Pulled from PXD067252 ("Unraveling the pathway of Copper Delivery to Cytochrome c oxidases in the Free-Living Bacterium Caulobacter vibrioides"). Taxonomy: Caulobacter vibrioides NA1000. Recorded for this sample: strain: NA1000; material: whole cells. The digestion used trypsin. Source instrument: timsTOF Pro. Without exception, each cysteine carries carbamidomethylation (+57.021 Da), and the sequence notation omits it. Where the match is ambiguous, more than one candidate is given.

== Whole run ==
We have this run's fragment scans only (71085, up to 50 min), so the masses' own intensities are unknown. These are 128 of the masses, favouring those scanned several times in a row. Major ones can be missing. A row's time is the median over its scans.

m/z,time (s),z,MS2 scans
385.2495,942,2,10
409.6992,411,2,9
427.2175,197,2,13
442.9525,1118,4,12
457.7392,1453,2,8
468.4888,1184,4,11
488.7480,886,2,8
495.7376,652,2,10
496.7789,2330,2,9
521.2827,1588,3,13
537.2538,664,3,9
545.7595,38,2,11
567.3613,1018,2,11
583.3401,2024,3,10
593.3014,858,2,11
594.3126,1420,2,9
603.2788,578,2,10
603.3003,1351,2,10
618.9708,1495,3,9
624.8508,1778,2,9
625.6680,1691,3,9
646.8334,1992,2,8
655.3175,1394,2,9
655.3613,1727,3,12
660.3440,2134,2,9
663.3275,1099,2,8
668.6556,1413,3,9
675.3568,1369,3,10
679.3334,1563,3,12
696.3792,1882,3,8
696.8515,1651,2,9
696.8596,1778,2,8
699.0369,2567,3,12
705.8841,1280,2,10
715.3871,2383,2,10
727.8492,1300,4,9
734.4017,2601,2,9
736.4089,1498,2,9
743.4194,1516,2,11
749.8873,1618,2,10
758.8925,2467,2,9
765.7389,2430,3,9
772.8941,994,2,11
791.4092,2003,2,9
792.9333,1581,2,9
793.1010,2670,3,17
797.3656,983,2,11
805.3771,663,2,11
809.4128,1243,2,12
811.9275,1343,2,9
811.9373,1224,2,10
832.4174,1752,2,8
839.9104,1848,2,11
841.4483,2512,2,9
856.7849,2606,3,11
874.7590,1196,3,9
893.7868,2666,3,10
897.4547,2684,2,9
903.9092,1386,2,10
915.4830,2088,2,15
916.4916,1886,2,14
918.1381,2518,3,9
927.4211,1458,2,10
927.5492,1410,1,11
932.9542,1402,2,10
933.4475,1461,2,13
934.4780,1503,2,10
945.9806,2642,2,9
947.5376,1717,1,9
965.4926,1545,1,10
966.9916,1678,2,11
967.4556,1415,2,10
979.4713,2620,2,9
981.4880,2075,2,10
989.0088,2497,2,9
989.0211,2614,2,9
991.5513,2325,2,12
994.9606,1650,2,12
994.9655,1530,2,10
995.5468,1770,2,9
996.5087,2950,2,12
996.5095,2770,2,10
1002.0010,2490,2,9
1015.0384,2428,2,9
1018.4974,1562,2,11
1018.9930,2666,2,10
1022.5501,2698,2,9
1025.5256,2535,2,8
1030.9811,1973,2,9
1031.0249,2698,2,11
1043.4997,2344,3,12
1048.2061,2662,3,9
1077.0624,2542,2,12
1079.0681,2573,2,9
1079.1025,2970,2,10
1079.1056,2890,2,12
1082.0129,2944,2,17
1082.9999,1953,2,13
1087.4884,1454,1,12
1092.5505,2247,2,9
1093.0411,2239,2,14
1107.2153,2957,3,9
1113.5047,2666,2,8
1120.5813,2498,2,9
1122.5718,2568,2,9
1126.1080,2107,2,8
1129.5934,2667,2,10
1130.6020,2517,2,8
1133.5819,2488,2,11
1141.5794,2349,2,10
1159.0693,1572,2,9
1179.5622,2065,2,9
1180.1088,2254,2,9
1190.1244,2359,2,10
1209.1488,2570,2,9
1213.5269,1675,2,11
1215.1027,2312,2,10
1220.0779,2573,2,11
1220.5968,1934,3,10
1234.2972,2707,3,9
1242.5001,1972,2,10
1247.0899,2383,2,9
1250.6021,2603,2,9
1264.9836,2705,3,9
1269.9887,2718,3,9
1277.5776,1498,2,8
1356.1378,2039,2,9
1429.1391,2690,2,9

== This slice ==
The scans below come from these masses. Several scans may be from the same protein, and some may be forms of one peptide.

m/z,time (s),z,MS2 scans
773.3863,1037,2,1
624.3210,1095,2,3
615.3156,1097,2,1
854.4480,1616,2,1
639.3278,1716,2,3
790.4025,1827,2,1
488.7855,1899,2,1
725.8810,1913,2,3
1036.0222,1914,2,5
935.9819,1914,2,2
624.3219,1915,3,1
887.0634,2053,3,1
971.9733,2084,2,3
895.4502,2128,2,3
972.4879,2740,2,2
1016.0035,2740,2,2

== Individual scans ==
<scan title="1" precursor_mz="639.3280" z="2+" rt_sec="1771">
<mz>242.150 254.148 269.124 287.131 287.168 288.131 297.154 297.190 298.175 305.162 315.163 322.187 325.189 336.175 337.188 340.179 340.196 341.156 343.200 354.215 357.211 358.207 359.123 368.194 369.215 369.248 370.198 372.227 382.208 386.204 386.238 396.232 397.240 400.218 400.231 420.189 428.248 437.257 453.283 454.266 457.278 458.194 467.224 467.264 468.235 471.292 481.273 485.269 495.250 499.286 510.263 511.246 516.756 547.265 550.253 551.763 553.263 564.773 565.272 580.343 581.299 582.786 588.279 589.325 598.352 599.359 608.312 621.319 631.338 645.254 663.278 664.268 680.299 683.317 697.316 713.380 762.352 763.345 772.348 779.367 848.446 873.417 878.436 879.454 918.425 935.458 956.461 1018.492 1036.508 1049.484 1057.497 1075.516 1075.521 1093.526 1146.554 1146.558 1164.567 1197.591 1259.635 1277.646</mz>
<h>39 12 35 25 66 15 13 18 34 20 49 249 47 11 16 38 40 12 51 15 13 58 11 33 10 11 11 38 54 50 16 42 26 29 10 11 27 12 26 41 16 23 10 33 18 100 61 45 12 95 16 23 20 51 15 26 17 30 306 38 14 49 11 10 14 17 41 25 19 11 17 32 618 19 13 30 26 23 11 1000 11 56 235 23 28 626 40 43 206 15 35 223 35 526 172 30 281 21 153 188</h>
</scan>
Interpreted peaks: 322.187 y2+ +FR; 565.272 y4+ +QD; 680.299 y5+ +D; 779.367 y6+ +V; 878.436 y7+ +V; 935.458 y8+ +G; 468.235 y8++; 1036.508 y9+ +T; 1093.526 y10+ +G; 547.265 y10++; 1164.567 y11+ +A; 582.786 y11++; 242.150 b3+ +IAG; 343.200 b4+ +T; 400.218 b5+ +G; 499.286 b6+ +V; 598.352 b7+ +V; 713.380 b8+ +D; 956.461 b10+ +QD; 305.162 y2-NH3+; 420.189 y3-NH3+; 663.278 y5-NH3+; 918.425 y8-NH3+; 1018.492 y9-H2O+; 1075.516 y10-H2O+; 1146.554 y11-H2O+; 325.189 b4-H2O+; 382.208 b5-H2O+; 481.273 b6-H2O+; 580.343 b7-H2O+; 372.227 a5+; 471.292 a6+; 1277.646 precursor+; 315.163 internal GTGV; 357.211 internal TGVV
Match: IAGTGVVDQDFR
Estimated confidence: 0.99
Runners-up: none in contention
Source protein: Beta-barrel porin type 2 (CCNA_00162, A0A0H3C3X1)

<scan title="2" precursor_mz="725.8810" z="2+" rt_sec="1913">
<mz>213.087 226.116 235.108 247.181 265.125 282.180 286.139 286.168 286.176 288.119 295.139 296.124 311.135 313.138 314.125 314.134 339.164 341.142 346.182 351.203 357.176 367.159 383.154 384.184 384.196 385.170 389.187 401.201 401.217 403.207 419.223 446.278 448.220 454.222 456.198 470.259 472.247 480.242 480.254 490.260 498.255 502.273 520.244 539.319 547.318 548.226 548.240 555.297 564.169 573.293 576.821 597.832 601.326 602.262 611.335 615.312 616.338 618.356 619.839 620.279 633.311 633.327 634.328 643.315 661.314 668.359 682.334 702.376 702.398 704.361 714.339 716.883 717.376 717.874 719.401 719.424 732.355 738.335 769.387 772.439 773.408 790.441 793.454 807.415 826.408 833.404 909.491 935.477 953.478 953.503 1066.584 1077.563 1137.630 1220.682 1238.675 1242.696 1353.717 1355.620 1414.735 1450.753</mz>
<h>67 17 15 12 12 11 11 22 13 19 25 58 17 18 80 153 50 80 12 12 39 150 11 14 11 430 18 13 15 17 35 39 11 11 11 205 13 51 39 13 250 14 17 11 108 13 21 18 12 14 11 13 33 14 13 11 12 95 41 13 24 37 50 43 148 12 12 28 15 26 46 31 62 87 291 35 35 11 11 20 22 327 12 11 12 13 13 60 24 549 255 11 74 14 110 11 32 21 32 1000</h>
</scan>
Interpreted peaks: 547.318 y5+; 618.356 y6+ +A; 719.401 y7+ +T; 790.441 y8+ +A; 953.503 y9+ +Y; 1066.584 y10+ +I; 1137.630 y11+ +A; 1238.675 y12+ +T; 619.839 y12++; 213.087 b2+ +PD; 314.134 b3+ +T; 385.170 b4+ +A; 498.255 b5+ +I; 661.314 b6+ +Y; 732.355 b7+ +A; 833.404 b8+ +T; 601.326 y6-NH3+; 702.376 y7-NH3+; 351.203 y7-H2O++; 773.408 y8-NH3+; 296.124 b3-H2O+; 367.159 b4-H2O+; 480.242 b5-H2O+; 714.339 b7-H2O+; 286.139 a3+; 357.176 a4+; 470.259 a5+; 633.327 a6+; 704.361 a7+; 1450.753 precursor+; 235.108 internal YA; 286.176 internal TAI; 288.119 internal DTA; 401.201 internal DTAI; 401.217 internal TGNK
Match: PDTAIYATATGNKK
Estimated confidence: 0.99
Runners-up: none in contention
Source protein: Beta-barrel porin type 2 (CCNA_00162, A0A0H3C3X1)

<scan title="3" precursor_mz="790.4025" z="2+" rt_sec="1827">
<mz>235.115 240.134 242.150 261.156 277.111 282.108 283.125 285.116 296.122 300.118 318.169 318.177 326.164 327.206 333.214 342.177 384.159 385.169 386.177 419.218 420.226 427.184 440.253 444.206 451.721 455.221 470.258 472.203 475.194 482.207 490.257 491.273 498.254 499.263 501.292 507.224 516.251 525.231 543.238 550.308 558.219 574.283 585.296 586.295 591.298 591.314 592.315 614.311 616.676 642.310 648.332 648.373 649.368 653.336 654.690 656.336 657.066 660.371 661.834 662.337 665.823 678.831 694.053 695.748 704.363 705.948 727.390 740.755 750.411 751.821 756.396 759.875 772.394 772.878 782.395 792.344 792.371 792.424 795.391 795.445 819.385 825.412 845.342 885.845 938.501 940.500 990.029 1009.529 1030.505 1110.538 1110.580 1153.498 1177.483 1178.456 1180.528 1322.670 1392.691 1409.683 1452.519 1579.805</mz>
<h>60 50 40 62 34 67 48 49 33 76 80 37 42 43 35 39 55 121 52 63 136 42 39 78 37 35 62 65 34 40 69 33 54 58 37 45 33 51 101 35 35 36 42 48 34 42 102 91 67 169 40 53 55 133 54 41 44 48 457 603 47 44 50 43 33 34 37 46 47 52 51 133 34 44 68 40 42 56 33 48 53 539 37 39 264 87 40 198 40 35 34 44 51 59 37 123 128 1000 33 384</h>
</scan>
Interpreted peaks: 261.156 y2+ +NK; 318.177 y3+ +G; 419.218 y4+ +T; 490.257 y5+ +A; 591.314 y6+ +T; 662.337 y7+ +A; 825.412 y8+ +Y; 938.501 y9+ +I; 1009.529 y10+ +A; 1110.580 y11+ +T; 1322.670 y13+ +PD; 661.834 y13++; 1409.683 y14+ +S; 642.310 b7+; 574.283 y6-NH3+; 1392.691 y14-NH3+; 240.134 b3-H2O+; 614.311 a7+; 1579.805 precursor+; 282.108 internal SPD-H2O; 300.118 internal SPD; 385.169 internal PDTA; 498.254 internal PDTAI
Match: AVSPDTAIYATATGNK
Estimated confidence: 0.99
Runners-up: none in contention
Source protein: Beta-barrel porin type 2 (CCNA_00162, A0A0H3C3X1)

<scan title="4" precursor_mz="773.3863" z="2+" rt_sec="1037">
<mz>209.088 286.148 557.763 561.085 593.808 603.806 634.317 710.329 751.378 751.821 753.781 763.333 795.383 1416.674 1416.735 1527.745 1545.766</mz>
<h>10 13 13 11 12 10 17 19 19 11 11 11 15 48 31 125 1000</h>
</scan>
Interpreted peaks: 795.383 y7+; 286.148 b2+ +ER; 751.378 b6+; 557.763 b9++ +YEA
Match: ERPRPDYEAVGQ(deam)K
Estimated confidence: 0.85
Runners-up: anything else 0.15
Source protein: Beta-barrel porin type 2 (CCNA_00162, A0A0H3C3X1)

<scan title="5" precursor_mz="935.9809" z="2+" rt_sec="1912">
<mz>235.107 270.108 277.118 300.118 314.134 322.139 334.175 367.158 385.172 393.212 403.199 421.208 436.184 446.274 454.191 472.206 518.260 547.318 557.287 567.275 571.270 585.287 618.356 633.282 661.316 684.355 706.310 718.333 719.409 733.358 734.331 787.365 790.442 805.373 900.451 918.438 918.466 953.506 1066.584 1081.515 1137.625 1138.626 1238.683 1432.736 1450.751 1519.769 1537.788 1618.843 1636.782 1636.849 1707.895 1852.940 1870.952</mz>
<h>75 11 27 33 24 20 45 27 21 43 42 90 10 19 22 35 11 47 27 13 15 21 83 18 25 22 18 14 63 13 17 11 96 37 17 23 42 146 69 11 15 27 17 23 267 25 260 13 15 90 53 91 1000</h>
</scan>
Compared with scan 2, the neutral mass is about 420.20 Da heavier. The peaks in common include that scan's y5+, y6+, y7+, y8+, y9+, y10+, y11+ and y12+. Moved by the same mass: scan 2's b2+ to 633.282 (b6+ here), b3+ to 734.331 (b7+ here), b4+ to 805.373 (b8+ here), b5+ to 918.466 (b9+ here), b6+ to 1081.515 (b10+ here).
Interpreted peaks: 446.274 y4+; 547.318 y5+ +T; 618.356 y6+ +A; 719.409 y7+ +T; 790.442 y8+ +A; 953.506 y9+ +Y; 1066.584 y10+ +I; 1137.625 y11+ +A; 1238.683 y12+ +T; 1450.751 y14+ +PD; 1537.788 y15+ +S; 1636.849 y16+ +V; 1707.895 y17+ +A; 235.107 b2+ +YA; 334.175 b3+ +V; 421.208 b4+ +S; 518.260 b5+ +P; 633.282 b6+ +D; 734.331 b7+ +T; 805.373 b8+ +A; 918.466 b9+ +I; 1081.515 b10+ +Y; 1432.736 y14-H2O+; 1519.769 y15-H2O+; 1618.843 y16-H2O+; 403.199 b4-H2O+; 787.365 b8-H2O+; 900.451 b9-H2O+; 393.212 a4+; 1870.952 precursor+; 300.118 internal SPD; 314.134 internal PDT; 385.172 internal PDTA; 661.316 internal PDTAIY
Match: YAVSPDTAIYATATGNKK
Estimated confidence: 0.99
Runners-up: none in contention
Source protein: Beta-barrel porin type 2 (CCNA_00162, A0A0H3C3X1)

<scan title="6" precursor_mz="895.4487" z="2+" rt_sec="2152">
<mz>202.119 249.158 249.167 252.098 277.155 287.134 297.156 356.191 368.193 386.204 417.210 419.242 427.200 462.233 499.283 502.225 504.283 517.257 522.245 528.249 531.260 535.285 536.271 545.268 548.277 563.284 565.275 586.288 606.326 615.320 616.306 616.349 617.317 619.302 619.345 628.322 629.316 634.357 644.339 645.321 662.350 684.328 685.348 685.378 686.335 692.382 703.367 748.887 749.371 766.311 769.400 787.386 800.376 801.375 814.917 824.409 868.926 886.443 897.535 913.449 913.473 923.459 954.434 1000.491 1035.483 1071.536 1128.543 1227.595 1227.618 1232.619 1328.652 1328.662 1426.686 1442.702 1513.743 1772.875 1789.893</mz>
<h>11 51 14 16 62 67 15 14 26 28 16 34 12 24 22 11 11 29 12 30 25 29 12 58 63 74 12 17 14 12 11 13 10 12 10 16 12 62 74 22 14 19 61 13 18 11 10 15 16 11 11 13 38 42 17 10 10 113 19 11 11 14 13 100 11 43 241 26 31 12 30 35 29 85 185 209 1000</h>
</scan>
Interpreted peaks: 419.242 y3+ +LMR; 548.277 y4+ +E; 685.348 y5+ +H; 800.376 y6+ +D; 913.449 y7+ +I; 1000.491 y8+ +S; 1071.536 y9+ +A; 536.271 y9++; 1128.543 y10+ +G; 1227.618 y11+ +V; 1328.662 y12+ +T; 1442.702 y13+ +N; 1513.743 y14+ +A; 277.155 b2+ +YI; 462.233 b4+ +AN; 563.284 b5+ +T; 662.350 b6+ +V; 686.335 b13++; 531.260 y4-NH3+; 545.268 b5-H2O+; 644.339 b6-H2O+; 645.321 b6-NH3+; 249.158 a2+; 535.285 a5+; 634.357 a6+; 886.443 precursor-H2O++; 1789.893 precursor+; 287.134 internal ANT; 386.204 internal ANTV
Match: YIANTVGASIDHELMR
Estimated confidence: 0.99
Runners-up: none in contention
Source protein: Beta-barrel porin type 2 (CCNA_00162, A0A0H3C3X1)

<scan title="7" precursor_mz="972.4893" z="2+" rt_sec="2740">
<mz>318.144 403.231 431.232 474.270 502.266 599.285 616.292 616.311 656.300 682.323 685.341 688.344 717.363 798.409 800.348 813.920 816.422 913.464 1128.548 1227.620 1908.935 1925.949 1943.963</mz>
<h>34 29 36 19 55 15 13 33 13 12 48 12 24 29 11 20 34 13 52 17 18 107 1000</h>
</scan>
Against scan 6, the neutral mass is about 154.08 Da heavier. Shared peaks include scan 6's y5+, y7+, y10+ and y11+. Moved by the same mass: that scan's b2+ to 431.232 (b4+ here), b4+ to 616.311 (b6+ here), b5+ to 717.363 (b7+ here), b6+ to 816.422 (b8+ here).
Interpreted peaks: 685.341 y5+; 913.464 y7+ +ID; 1128.548 y10+ +GAS; 1227.620 y11+ +V; 813.920 y15++; 318.144 b3+ +PGY; 431.232 b4+ +I; 502.266 b5+ +A; 616.311 b6+ +N; 717.363 b7+ +T; 816.422 b8+ +V; 599.285 b6-NH3+; 798.409 b8-H2O+; 474.270 a5+; 1943.963 precursor+
Match: PGYIANTVGASIDHELMR
Estimated confidence: 0.90
Runners-up: none in contention
Source protein: Beta-barrel porin type 2 (CCNA_00162, A0A0H3C3X1)

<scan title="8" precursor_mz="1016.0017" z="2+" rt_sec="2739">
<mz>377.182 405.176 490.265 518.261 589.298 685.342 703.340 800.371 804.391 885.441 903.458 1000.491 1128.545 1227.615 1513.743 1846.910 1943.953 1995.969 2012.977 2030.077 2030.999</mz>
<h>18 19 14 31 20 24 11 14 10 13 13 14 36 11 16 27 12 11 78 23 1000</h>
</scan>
Against scan 7, this peptide measures about 87.02 Da heavier. The peaks in common include that scan's y5+, y10+ and y11+. Shifted by that mass: that scan's b3+ to 405.176 (b4+ here), b4+ to 518.261 (b5+ here), b5+ to 589.298 (b6+ here), b6+ to 703.340 (b7+ here), b7+ to 804.391 (b8+ here).
Interpreted peaks: 685.342 y5+; 800.371 y6+ +D; 1000.491 y8+ +SI; 1128.545 y10+ +GA; 1227.615 y11+ +V; 1513.743 y14+ +ANT; 1846.910 y17+ +GYI; 1943.953 y18+ +P; 405.176 b4+; 518.261 b5+ +I; 589.298 b6+ +A; 703.340 b7+ +N; 804.391 b8+ +T; 903.458 b9+ +V; 885.441 b9-H2O+; 377.182 a4+; 490.265 a5+; 2030.999 precursor+
Match: SPGYIANTVGASIDHELMR
Estimated confidence: 0.99
Runners-up: none in contention
Source protein: Beta-barrel porin type 2 (CCNA_00162, A0A0H3C3X1)

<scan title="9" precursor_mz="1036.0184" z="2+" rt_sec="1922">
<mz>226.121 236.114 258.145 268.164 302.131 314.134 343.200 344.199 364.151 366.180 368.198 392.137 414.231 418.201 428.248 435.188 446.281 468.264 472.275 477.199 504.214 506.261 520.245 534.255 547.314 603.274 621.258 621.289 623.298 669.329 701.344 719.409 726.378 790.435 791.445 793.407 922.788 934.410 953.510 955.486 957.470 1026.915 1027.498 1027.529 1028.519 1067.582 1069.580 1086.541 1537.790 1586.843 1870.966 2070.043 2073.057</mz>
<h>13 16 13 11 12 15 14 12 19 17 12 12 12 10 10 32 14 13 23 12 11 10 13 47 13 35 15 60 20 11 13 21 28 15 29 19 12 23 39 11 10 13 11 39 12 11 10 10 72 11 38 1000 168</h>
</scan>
Relative to scan 5, this peptide measures about 200.07 Da heavier. Shared peaks include that scan's y5+, y7+, y8+, y9+ and y15+. Shifted by that mass: that scan's b2+ to 435.188 (b4+ here), b3+ to 534.255 (b5+ here), b4+ to 621.289 (b6+ here), b7+ to 934.410 (b9+ here).
Interpreted peaks: 547.314 y5+; 719.409 y7+ +TA; 790.435 y8+ +A; 953.510 y9+ +Y; 1537.790 y15+; 1870.966 y18+ +YAV; 364.151 b3+ +AEY; 435.188 b4+ +A; 534.255 b5+ +V; 621.289 b6+ +S; 934.410 b9+ +PDT; 603.274 b6-H2O+; 506.261 a5+; 1027.498 precursor-NH3++
Match: AEYAVSPDTAIYATATGNKK
Estimated confidence: 0.99
Runners-up: none in contention
Source protein: Beta-barrel porin type 2 (CCNA_00162, A0A0H3C3X1)

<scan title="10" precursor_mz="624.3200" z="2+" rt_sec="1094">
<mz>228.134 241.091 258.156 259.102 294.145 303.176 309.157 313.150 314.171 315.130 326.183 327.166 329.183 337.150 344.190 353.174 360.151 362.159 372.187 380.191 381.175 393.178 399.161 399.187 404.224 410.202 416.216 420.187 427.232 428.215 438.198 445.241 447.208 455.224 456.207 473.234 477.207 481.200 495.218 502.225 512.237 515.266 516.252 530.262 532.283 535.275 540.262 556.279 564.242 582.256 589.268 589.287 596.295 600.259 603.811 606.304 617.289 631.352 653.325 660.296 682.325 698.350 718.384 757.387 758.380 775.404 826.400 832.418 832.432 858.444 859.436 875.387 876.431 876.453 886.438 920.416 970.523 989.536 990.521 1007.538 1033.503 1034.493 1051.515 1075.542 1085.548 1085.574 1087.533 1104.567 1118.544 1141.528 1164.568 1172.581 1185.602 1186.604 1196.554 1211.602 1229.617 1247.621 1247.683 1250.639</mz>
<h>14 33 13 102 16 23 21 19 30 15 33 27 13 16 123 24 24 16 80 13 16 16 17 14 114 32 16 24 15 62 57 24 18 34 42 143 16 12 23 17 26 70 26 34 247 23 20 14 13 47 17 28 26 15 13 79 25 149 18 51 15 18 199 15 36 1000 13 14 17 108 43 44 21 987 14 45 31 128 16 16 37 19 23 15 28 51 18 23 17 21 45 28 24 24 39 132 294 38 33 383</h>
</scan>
Interpreted peaks: 303.176 y2+ +QR; 404.224 y3+ +T; 532.283 y4+ +Q; 631.352 y5+ +V; 718.384 y6+ +S; 775.404 y7+ +G; 876.453 y8+ +T; 989.536 y9+ +L; 259.102 b3+ +GSN; 372.187 b4+ +L; 473.234 b5+ +T; 617.289 b7+ +GS; 757.387 y7-H2O+; 758.380 y7-NH3+; 858.444 y8-H2O+; 1085.574 y10-H2O+; 241.091 b3-H2O+; 455.224 b5-H2O+; 456.207 b5-NH3+; 600.259 b7-NH3+; 698.350 b8-H2O+; 826.400 b9-H2O+; 344.190 a4+; 445.241 a5+; 228.134 internal NL; 329.183 internal NLT; 416.216 internal SNLT
Match: GSNLTGSVQTQR
Estimated confidence: 0.99
Runners-up: none in contention
Source protein: Beta-barrel porin type 2 (CCNA_00162, A0A0H3C3X1)

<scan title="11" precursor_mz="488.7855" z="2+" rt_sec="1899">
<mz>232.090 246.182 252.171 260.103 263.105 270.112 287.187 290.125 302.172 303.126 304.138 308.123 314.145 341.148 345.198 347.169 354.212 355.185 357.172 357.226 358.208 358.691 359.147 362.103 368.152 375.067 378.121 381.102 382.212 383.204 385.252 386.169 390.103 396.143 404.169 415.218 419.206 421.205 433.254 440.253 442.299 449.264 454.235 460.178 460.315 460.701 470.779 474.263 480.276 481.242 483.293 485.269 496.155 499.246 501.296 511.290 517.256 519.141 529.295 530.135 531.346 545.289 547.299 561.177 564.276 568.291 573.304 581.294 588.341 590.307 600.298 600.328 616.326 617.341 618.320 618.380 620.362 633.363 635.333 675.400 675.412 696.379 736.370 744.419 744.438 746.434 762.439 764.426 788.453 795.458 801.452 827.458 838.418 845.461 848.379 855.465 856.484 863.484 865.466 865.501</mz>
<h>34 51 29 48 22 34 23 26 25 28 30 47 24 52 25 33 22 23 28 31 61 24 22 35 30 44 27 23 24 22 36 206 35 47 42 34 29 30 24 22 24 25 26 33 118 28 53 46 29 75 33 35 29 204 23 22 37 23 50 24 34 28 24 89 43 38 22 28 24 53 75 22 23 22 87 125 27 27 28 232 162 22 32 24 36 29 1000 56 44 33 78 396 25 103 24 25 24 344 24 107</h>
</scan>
Interpreted peaks: 246.182 y2+ +VK; 460.315 y4+ +TL; 531.346 y5+ +A; 618.380 y6+ +S; 675.400 y7+ +G; 762.439 y8+ +S; 863.484 y9+ +T; 302.172 b3+ +LTS; 517.256 b6+ +GSA; 618.320 b7+ +T; 442.299 y4-H2O+; 744.419 y8-H2O+; 845.461 y9-H2O+; 499.246 b6-H2O+; 600.298 b7-H2O+; 480.276 precursor-NH3++
Match: LTSGSATLVK
Estimated confidence: 0.99
Runners-up: none in contention
Source protein: Beta-barrel porin type 2 (CCNA_00162, A0A0H3C3X1)

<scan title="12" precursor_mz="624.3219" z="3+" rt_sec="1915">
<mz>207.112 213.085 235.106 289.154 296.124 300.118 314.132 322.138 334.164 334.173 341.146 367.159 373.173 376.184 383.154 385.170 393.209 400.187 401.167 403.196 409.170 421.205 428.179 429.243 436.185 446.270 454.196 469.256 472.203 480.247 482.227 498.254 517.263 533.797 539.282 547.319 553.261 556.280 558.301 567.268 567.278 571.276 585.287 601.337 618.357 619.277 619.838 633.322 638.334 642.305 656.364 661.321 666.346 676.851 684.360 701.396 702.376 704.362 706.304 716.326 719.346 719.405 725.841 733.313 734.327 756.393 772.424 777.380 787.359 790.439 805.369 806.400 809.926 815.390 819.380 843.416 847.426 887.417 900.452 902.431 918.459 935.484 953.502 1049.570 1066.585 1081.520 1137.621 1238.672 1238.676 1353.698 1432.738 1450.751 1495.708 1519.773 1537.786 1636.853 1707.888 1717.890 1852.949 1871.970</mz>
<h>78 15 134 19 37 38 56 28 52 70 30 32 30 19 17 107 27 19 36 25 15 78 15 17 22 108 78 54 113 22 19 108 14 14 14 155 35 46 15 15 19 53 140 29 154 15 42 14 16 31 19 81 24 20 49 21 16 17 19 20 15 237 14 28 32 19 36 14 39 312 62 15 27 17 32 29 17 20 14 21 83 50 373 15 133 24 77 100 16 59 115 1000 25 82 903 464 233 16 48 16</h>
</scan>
Same neutral mass as scan 5, at another charge and at about the same time. Shared peaks include scan 5's y9+, y10+, y11+, y12+, y14+, y15+, y16+ and y17+.
Interpreted peaks: 446.270 y4+; 547.319 y5+ +T; 618.357 y6+ +A; 719.405 y7+ +T; 790.439 y8+ +A; 953.502 y9+ +Y; 1066.585 y10+ +I; 533.797 y10++; 1137.621 y11+ +A; 1238.672 y12+ +T; 619.838 y12++; 1353.698 y13+ +D; 1450.751 y14+ +P; 1537.786 y15+ +S; 1636.853 y16+ +V; 1707.888 y17+ +A; 235.106 b2+ +YA; 334.173 b3+ +V; 421.205 b4+ +S; 734.327 b7+ +PDT; 805.369 b8+ +A; 918.459 b9+ +I; 1081.520 b10+ +Y; 429.243 y4-NH3+; 701.396 y7-H2O+; 702.376 y7-NH3+; 772.424 y8-H2O+; 935.484 y9-H2O+; 1049.570 y10-NH3+; 1432.738 y14-H2O+; 1519.773 y15-H2O+; 809.926 y16-H2O++; 403.196 b4-H2O+; 716.326 b7-H2O+; 787.359 b8-H2O+; 900.452 b9-H2O+; 207.112 a2+; 777.380 a8+; 213.085 internal PD; 296.124 internal PDT-H2O; 300.118 internal SPD; 314.132 internal PDT; 385.170 internal PDTA; 401.167 internal SPDT; 498.254 internal PDTAI; 661.321 internal PDTAIY
Match: YAVSPDTAIYATATGNKK
Estimated confidence: 0.99
Runners-up: none in contention
Source protein: Beta-barrel porin type 2 (CCNA_00162, A0A0H3C3X1)

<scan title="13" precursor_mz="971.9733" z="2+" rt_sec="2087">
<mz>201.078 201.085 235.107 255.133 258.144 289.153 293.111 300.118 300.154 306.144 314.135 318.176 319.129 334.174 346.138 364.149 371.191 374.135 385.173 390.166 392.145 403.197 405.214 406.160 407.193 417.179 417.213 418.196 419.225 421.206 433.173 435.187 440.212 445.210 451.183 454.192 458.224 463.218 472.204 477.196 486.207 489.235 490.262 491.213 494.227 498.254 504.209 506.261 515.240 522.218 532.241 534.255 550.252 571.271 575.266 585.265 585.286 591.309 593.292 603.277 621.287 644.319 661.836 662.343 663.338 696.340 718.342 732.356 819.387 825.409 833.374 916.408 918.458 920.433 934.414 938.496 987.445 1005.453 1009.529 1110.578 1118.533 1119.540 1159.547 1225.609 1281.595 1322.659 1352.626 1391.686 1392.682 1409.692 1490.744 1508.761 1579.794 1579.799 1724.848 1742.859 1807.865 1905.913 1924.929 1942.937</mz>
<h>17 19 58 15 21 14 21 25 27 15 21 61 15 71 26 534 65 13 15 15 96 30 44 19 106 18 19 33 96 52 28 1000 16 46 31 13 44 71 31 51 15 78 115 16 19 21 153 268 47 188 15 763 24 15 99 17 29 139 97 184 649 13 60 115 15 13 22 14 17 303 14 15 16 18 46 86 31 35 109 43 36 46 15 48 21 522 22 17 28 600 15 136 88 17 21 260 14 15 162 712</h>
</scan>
Compared with scan 9, this peptide measures about 128.09 Da lighter. The peaks in common include that scan's b3+, b4+, b5+, b6+ and b9+. Shifted by that mass: that scan's y5+ to 419.225 (y4+ here), y7+ to 591.309 (y6+ here), y8+ to 662.343 (y7+ here), y9+ to 825.409 (y8+ here), y15+ to 1409.692 (y14+ here).
Interpreted peaks: 318.176 y3+ +GNK; 419.225 y4+ +T; 490.262 y5+ +A; 591.309 y6+ +T; 662.343 y7+ +A; 825.409 y8+ +Y; 938.496 y9+ +I; 1009.529 y10+ +A; 1110.578 y11+ +T; 1225.609 y12+ +D; 1322.659 y13+ +P; 661.836 y13++; 1409.692 y14+ +S; 1508.761 y15+ +V; 1579.794 y16+ +A; 1742.859 y17+ +Y; 201.085 b2+ +AE; 364.149 b3+ +Y; 435.187 b4+ +A; 534.255 b5+ +V; 621.287 b6+ +S; 718.342 b7+ +P; 833.374 b8+ +D; 934.414 b9+ +T; 1005.453 b10+ +A; 1118.533 b11+ +I; 1281.595 b12+ +Y; 1352.626 b13+ +A; 1391.686 y14-H2O+; 1392.682 y14-NH3+; 696.340 y14-H2O++; 1490.744 y15-H2O+; 1724.848 y17-H2O+; 346.138 b3-H2O+; 417.179 b4-H2O+; 603.277 b6-H2O+; 916.408 b9-H2O+; 987.445 b10-H2O+; 407.193 a4+; 506.261 a5+; 593.292 a6+; 1942.937 precursor+; 235.107 internal YA; 258.144 internal AVS; 293.111 internal EY; 300.118 internal SPD; 314.135 internal PDT; 334.174 internal YAV; 385.173 internal PDTA; 421.206 internal YAVS; 463.218 internal EYAV; 498.254 internal PDTAI; 1119.540 b11+ iso1
Match: AEYAVSPDTAIYATATGNK
Estimated confidence: 0.99
Runners-up: none in contention
Source protein: Beta-barrel porin type 2 (CCNA_00162, A0A0H3C3X1)

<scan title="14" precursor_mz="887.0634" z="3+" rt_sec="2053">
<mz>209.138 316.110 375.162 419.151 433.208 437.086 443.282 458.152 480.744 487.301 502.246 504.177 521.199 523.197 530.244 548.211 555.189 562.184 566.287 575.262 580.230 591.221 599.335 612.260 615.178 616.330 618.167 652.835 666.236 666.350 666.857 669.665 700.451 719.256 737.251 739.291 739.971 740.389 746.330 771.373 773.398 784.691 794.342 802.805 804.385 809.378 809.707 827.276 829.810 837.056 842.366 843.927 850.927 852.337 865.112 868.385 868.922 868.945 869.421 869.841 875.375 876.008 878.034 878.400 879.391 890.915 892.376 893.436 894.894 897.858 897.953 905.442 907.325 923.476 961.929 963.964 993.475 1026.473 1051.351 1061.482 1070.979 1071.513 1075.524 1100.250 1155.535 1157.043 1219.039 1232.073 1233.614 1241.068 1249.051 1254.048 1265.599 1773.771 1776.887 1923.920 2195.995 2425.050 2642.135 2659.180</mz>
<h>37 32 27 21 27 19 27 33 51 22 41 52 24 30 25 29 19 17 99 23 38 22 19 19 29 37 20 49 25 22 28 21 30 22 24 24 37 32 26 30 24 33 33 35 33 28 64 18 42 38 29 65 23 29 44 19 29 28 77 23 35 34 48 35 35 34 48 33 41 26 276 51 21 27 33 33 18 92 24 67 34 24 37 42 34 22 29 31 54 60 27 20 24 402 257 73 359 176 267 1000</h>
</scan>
Interpreted peaks: 566.287 y10++; 666.350 y12++ +TV; 868.922 y15++ +EEF; 1026.473 y18++ +EDA; 2195.995 y20+ +GS; 1155.535 y21++ +N; 2425.050 y22+ +D; 521.199 b5+; 1061.482 y19-NH3++; 504.177 b5-NH3+; 719.256 b7-H2O+; 666.857 y12++ iso1
Match: YADNGSEDAEEFTVTAN(deam)GRVDIER
Estimated confidence: 0.60
Runners-up: anything else 0.40
Source protein: Beta-barrel porin type 2 (CCNA_00162, A0A0H3C3X1), if the peptide is right

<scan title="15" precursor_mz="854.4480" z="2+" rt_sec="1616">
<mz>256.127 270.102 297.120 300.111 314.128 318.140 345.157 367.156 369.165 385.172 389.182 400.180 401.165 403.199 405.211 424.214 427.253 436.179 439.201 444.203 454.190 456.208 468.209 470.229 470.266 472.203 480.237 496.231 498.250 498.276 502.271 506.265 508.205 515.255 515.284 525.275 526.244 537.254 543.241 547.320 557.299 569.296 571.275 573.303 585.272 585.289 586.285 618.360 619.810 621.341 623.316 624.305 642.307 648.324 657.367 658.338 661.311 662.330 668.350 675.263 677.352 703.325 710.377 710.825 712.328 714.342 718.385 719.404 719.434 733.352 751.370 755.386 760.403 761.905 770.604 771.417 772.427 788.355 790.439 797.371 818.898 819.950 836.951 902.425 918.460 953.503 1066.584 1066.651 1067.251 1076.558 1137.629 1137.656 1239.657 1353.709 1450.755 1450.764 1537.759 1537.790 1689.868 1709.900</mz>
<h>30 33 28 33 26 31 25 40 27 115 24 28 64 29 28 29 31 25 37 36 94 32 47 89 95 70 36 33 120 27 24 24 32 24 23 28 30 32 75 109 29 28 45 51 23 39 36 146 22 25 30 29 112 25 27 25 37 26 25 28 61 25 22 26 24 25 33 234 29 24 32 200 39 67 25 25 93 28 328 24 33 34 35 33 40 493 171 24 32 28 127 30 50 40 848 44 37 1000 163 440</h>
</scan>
Compared with scan 3, the neutral mass is about 128.09 Da heavier. Shared peaks include that scan's b7+. Shifted by that mass: scan 3's y4+ to 547.320 (y5+ here), y5+ to 618.360 (y6+ here), y6+ to 719.404 (y7+ here), y7+ to 790.439 (y8+ here), y8+ to 953.503 (y9+ here).
Interpreted peaks: 547.320 y5+; 618.360 y6+ +A; 719.404 y7+ +T; 790.439 y8+ +A; 953.503 y9+ +Y; 1066.584 y10+ +I; 1137.629 y11+ +A; 1353.709 y13+ +DT; 677.352 y13++; 1450.755 y14+ +P; 1537.790 y15+ +S; 470.229 b5+; 571.275 b6+ +T; 642.307 b7+ +A; 755.386 b8+ +I; 918.460 b9+ +Y; 772.427 y8-H2O+; 525.275 y10-NH3++; 668.350 y13-H2O++; 760.403 y15-H2O++; 624.305 b7-H2O+; 385.172 internal PDTA; 401.165 internal SPDT
Match: AVSPDTAIYATATGNKK
Estimated confidence: 0.99
Runners-up: none in contention
Source protein: Beta-barrel porin type 2 (CCNA_00162, A0A0H3C3X1)

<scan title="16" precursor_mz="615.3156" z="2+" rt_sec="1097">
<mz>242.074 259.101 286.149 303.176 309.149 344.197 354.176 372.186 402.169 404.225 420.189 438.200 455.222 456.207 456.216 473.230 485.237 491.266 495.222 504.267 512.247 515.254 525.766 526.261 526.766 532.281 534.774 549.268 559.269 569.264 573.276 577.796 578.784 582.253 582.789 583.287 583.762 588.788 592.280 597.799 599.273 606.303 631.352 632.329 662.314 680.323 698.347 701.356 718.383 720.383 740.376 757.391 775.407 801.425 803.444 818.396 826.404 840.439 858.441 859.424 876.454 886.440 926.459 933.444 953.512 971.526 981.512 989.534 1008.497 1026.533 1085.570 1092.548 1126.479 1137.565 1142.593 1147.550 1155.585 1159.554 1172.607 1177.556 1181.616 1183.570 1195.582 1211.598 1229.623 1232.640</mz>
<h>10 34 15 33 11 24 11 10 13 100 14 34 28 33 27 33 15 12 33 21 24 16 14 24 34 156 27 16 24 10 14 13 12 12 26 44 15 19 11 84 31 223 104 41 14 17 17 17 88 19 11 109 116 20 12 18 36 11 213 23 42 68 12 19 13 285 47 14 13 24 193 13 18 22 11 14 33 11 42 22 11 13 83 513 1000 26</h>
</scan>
Relative to scan 10, the neutral mass is about 18.01 Da lighter. Shared peaks include scan 10's b3+, b4+, y2+, y3+, y4+, y5+, y6+ and y7+. Shifted by that mass: scan 10's b5+ to 455.222, b7+ to 599.273, y8+ to 858.441, y9+ to 971.526.
Interpreted peaks: 303.176 y2+ +QR; 404.225 y3+ +T; 532.281 y4+ +Q; 631.352 y5+ +V; 718.383 y6+ +S; 775.407 y7+ +G; 858.441 y8+ +T(-h2o); 971.526 y9+ +L; 1085.570 y10+ +N; 1172.607 y11+ +S; 259.101 b3+ +GSN; 372.186 b4+ +L; 455.222 b5+ +T(-h2o); 512.247 b6+ +G; 599.273 b7+ +S; 698.347 b8+ +V; 826.404 b9+ +Q; 286.149 y2-NH3+; 515.254 y4-NH3+; 701.356 y6-NH3+; 757.391 y7-H2O+; 840.439 y8-H2O+; 953.512 y9-H2O+; 534.774 y10-NH3++; 1155.585 y11-NH3+; 577.796 y11-H2O++; 242.074 b3-NH3+; 354.176 b4-H2O+; 438.200 b5-NH3+; 495.222 b6-NH3+; 582.253 b7-NH3+; 606.303 precursor-H2O++; 1229.623 precursor+
Match: GSNLT(-h2o)GSVQTQR
Estimated confidence: 0.85
Runners-up: anything else 0.15
Source protein: Beta-barrel porin type 2 (CCNA_00162, A0A0H3C3X1)

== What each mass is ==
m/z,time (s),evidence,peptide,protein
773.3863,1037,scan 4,ERPRPDYEAVGQ(deam)K,Beta-barrel porin type 2 (A0A0H3C3X1)
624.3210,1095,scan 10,GSNLTGSVQTQR,Beta-barrel porin type 2 (A0A0H3C3X1)
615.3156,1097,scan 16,GSNLT(-h2o)GSVQTQR,Beta-barrel porin type 2 (A0A0H3C3X1)
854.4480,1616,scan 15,AVSPDTAIYATATGNKK,Beta-barrel porin type 2 (A0A0H3C3X1)
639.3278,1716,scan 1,IAGTGVVDQDFR,Beta-barrel porin type 2 (A0A0H3C3X1)
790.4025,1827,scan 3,AVSPDTAIYATATGNK,Beta-barrel porin type 2 (A0A0H3C3X1)
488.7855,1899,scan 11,LTSGSATLVK,Beta-barrel porin type 2 (A0A0H3C3X1)
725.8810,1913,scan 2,PDTAIYATATGNKK,Beta-barrel porin type 2 (A0A0H3C3X1)
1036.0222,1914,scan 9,AEYAVSPDTAIYATATGNKK,Beta-barrel porin type 2 (A0A0H3C3X1)
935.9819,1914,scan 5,YAVSPDTAIYATATGNKK,Beta-barrel porin type 2 (A0A0H3C3X1)
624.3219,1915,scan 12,YAVSPDTAIYATATGNKK,Beta-barrel porin type 2 (A0A0H3C3X1)
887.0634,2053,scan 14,YADNGSEDAEEFTVTAN(deam)GRVDIER (uncertain),"Beta-barrel porin type 2 (A0A0H3C3X1), if the peptide is right"
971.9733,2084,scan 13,AEYAVSPDTAIYATATGNK,Beta-barrel porin type 2 (A0A0H3C3X1)
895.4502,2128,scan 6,YIANTVGASIDHELMR,Beta-barrel porin type 2 (A0A0H3C3X1)
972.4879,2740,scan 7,PGYIANTVGASIDHELMR,Beta-barrel porin type 2 (A0A0H3C3X1)
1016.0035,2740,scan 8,SPGYIANTVGASIDHELMR,Beta-barrel porin type 2 (A0A0H3C3X1)

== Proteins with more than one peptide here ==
- Scans 1, 2, 3, 4, 5, 6, 7, 8, 9, 10, 11, 12, 13, 15 and 16: 13 peptides of Beta-barrel porin type 2 (CCNA_00162, A0A0H3C3X1). These scans cover residues 40-52, 137-148, 170-179, 203-214, 225-244 and 330-348 of its 422 residues. Scan 14 may belong here too.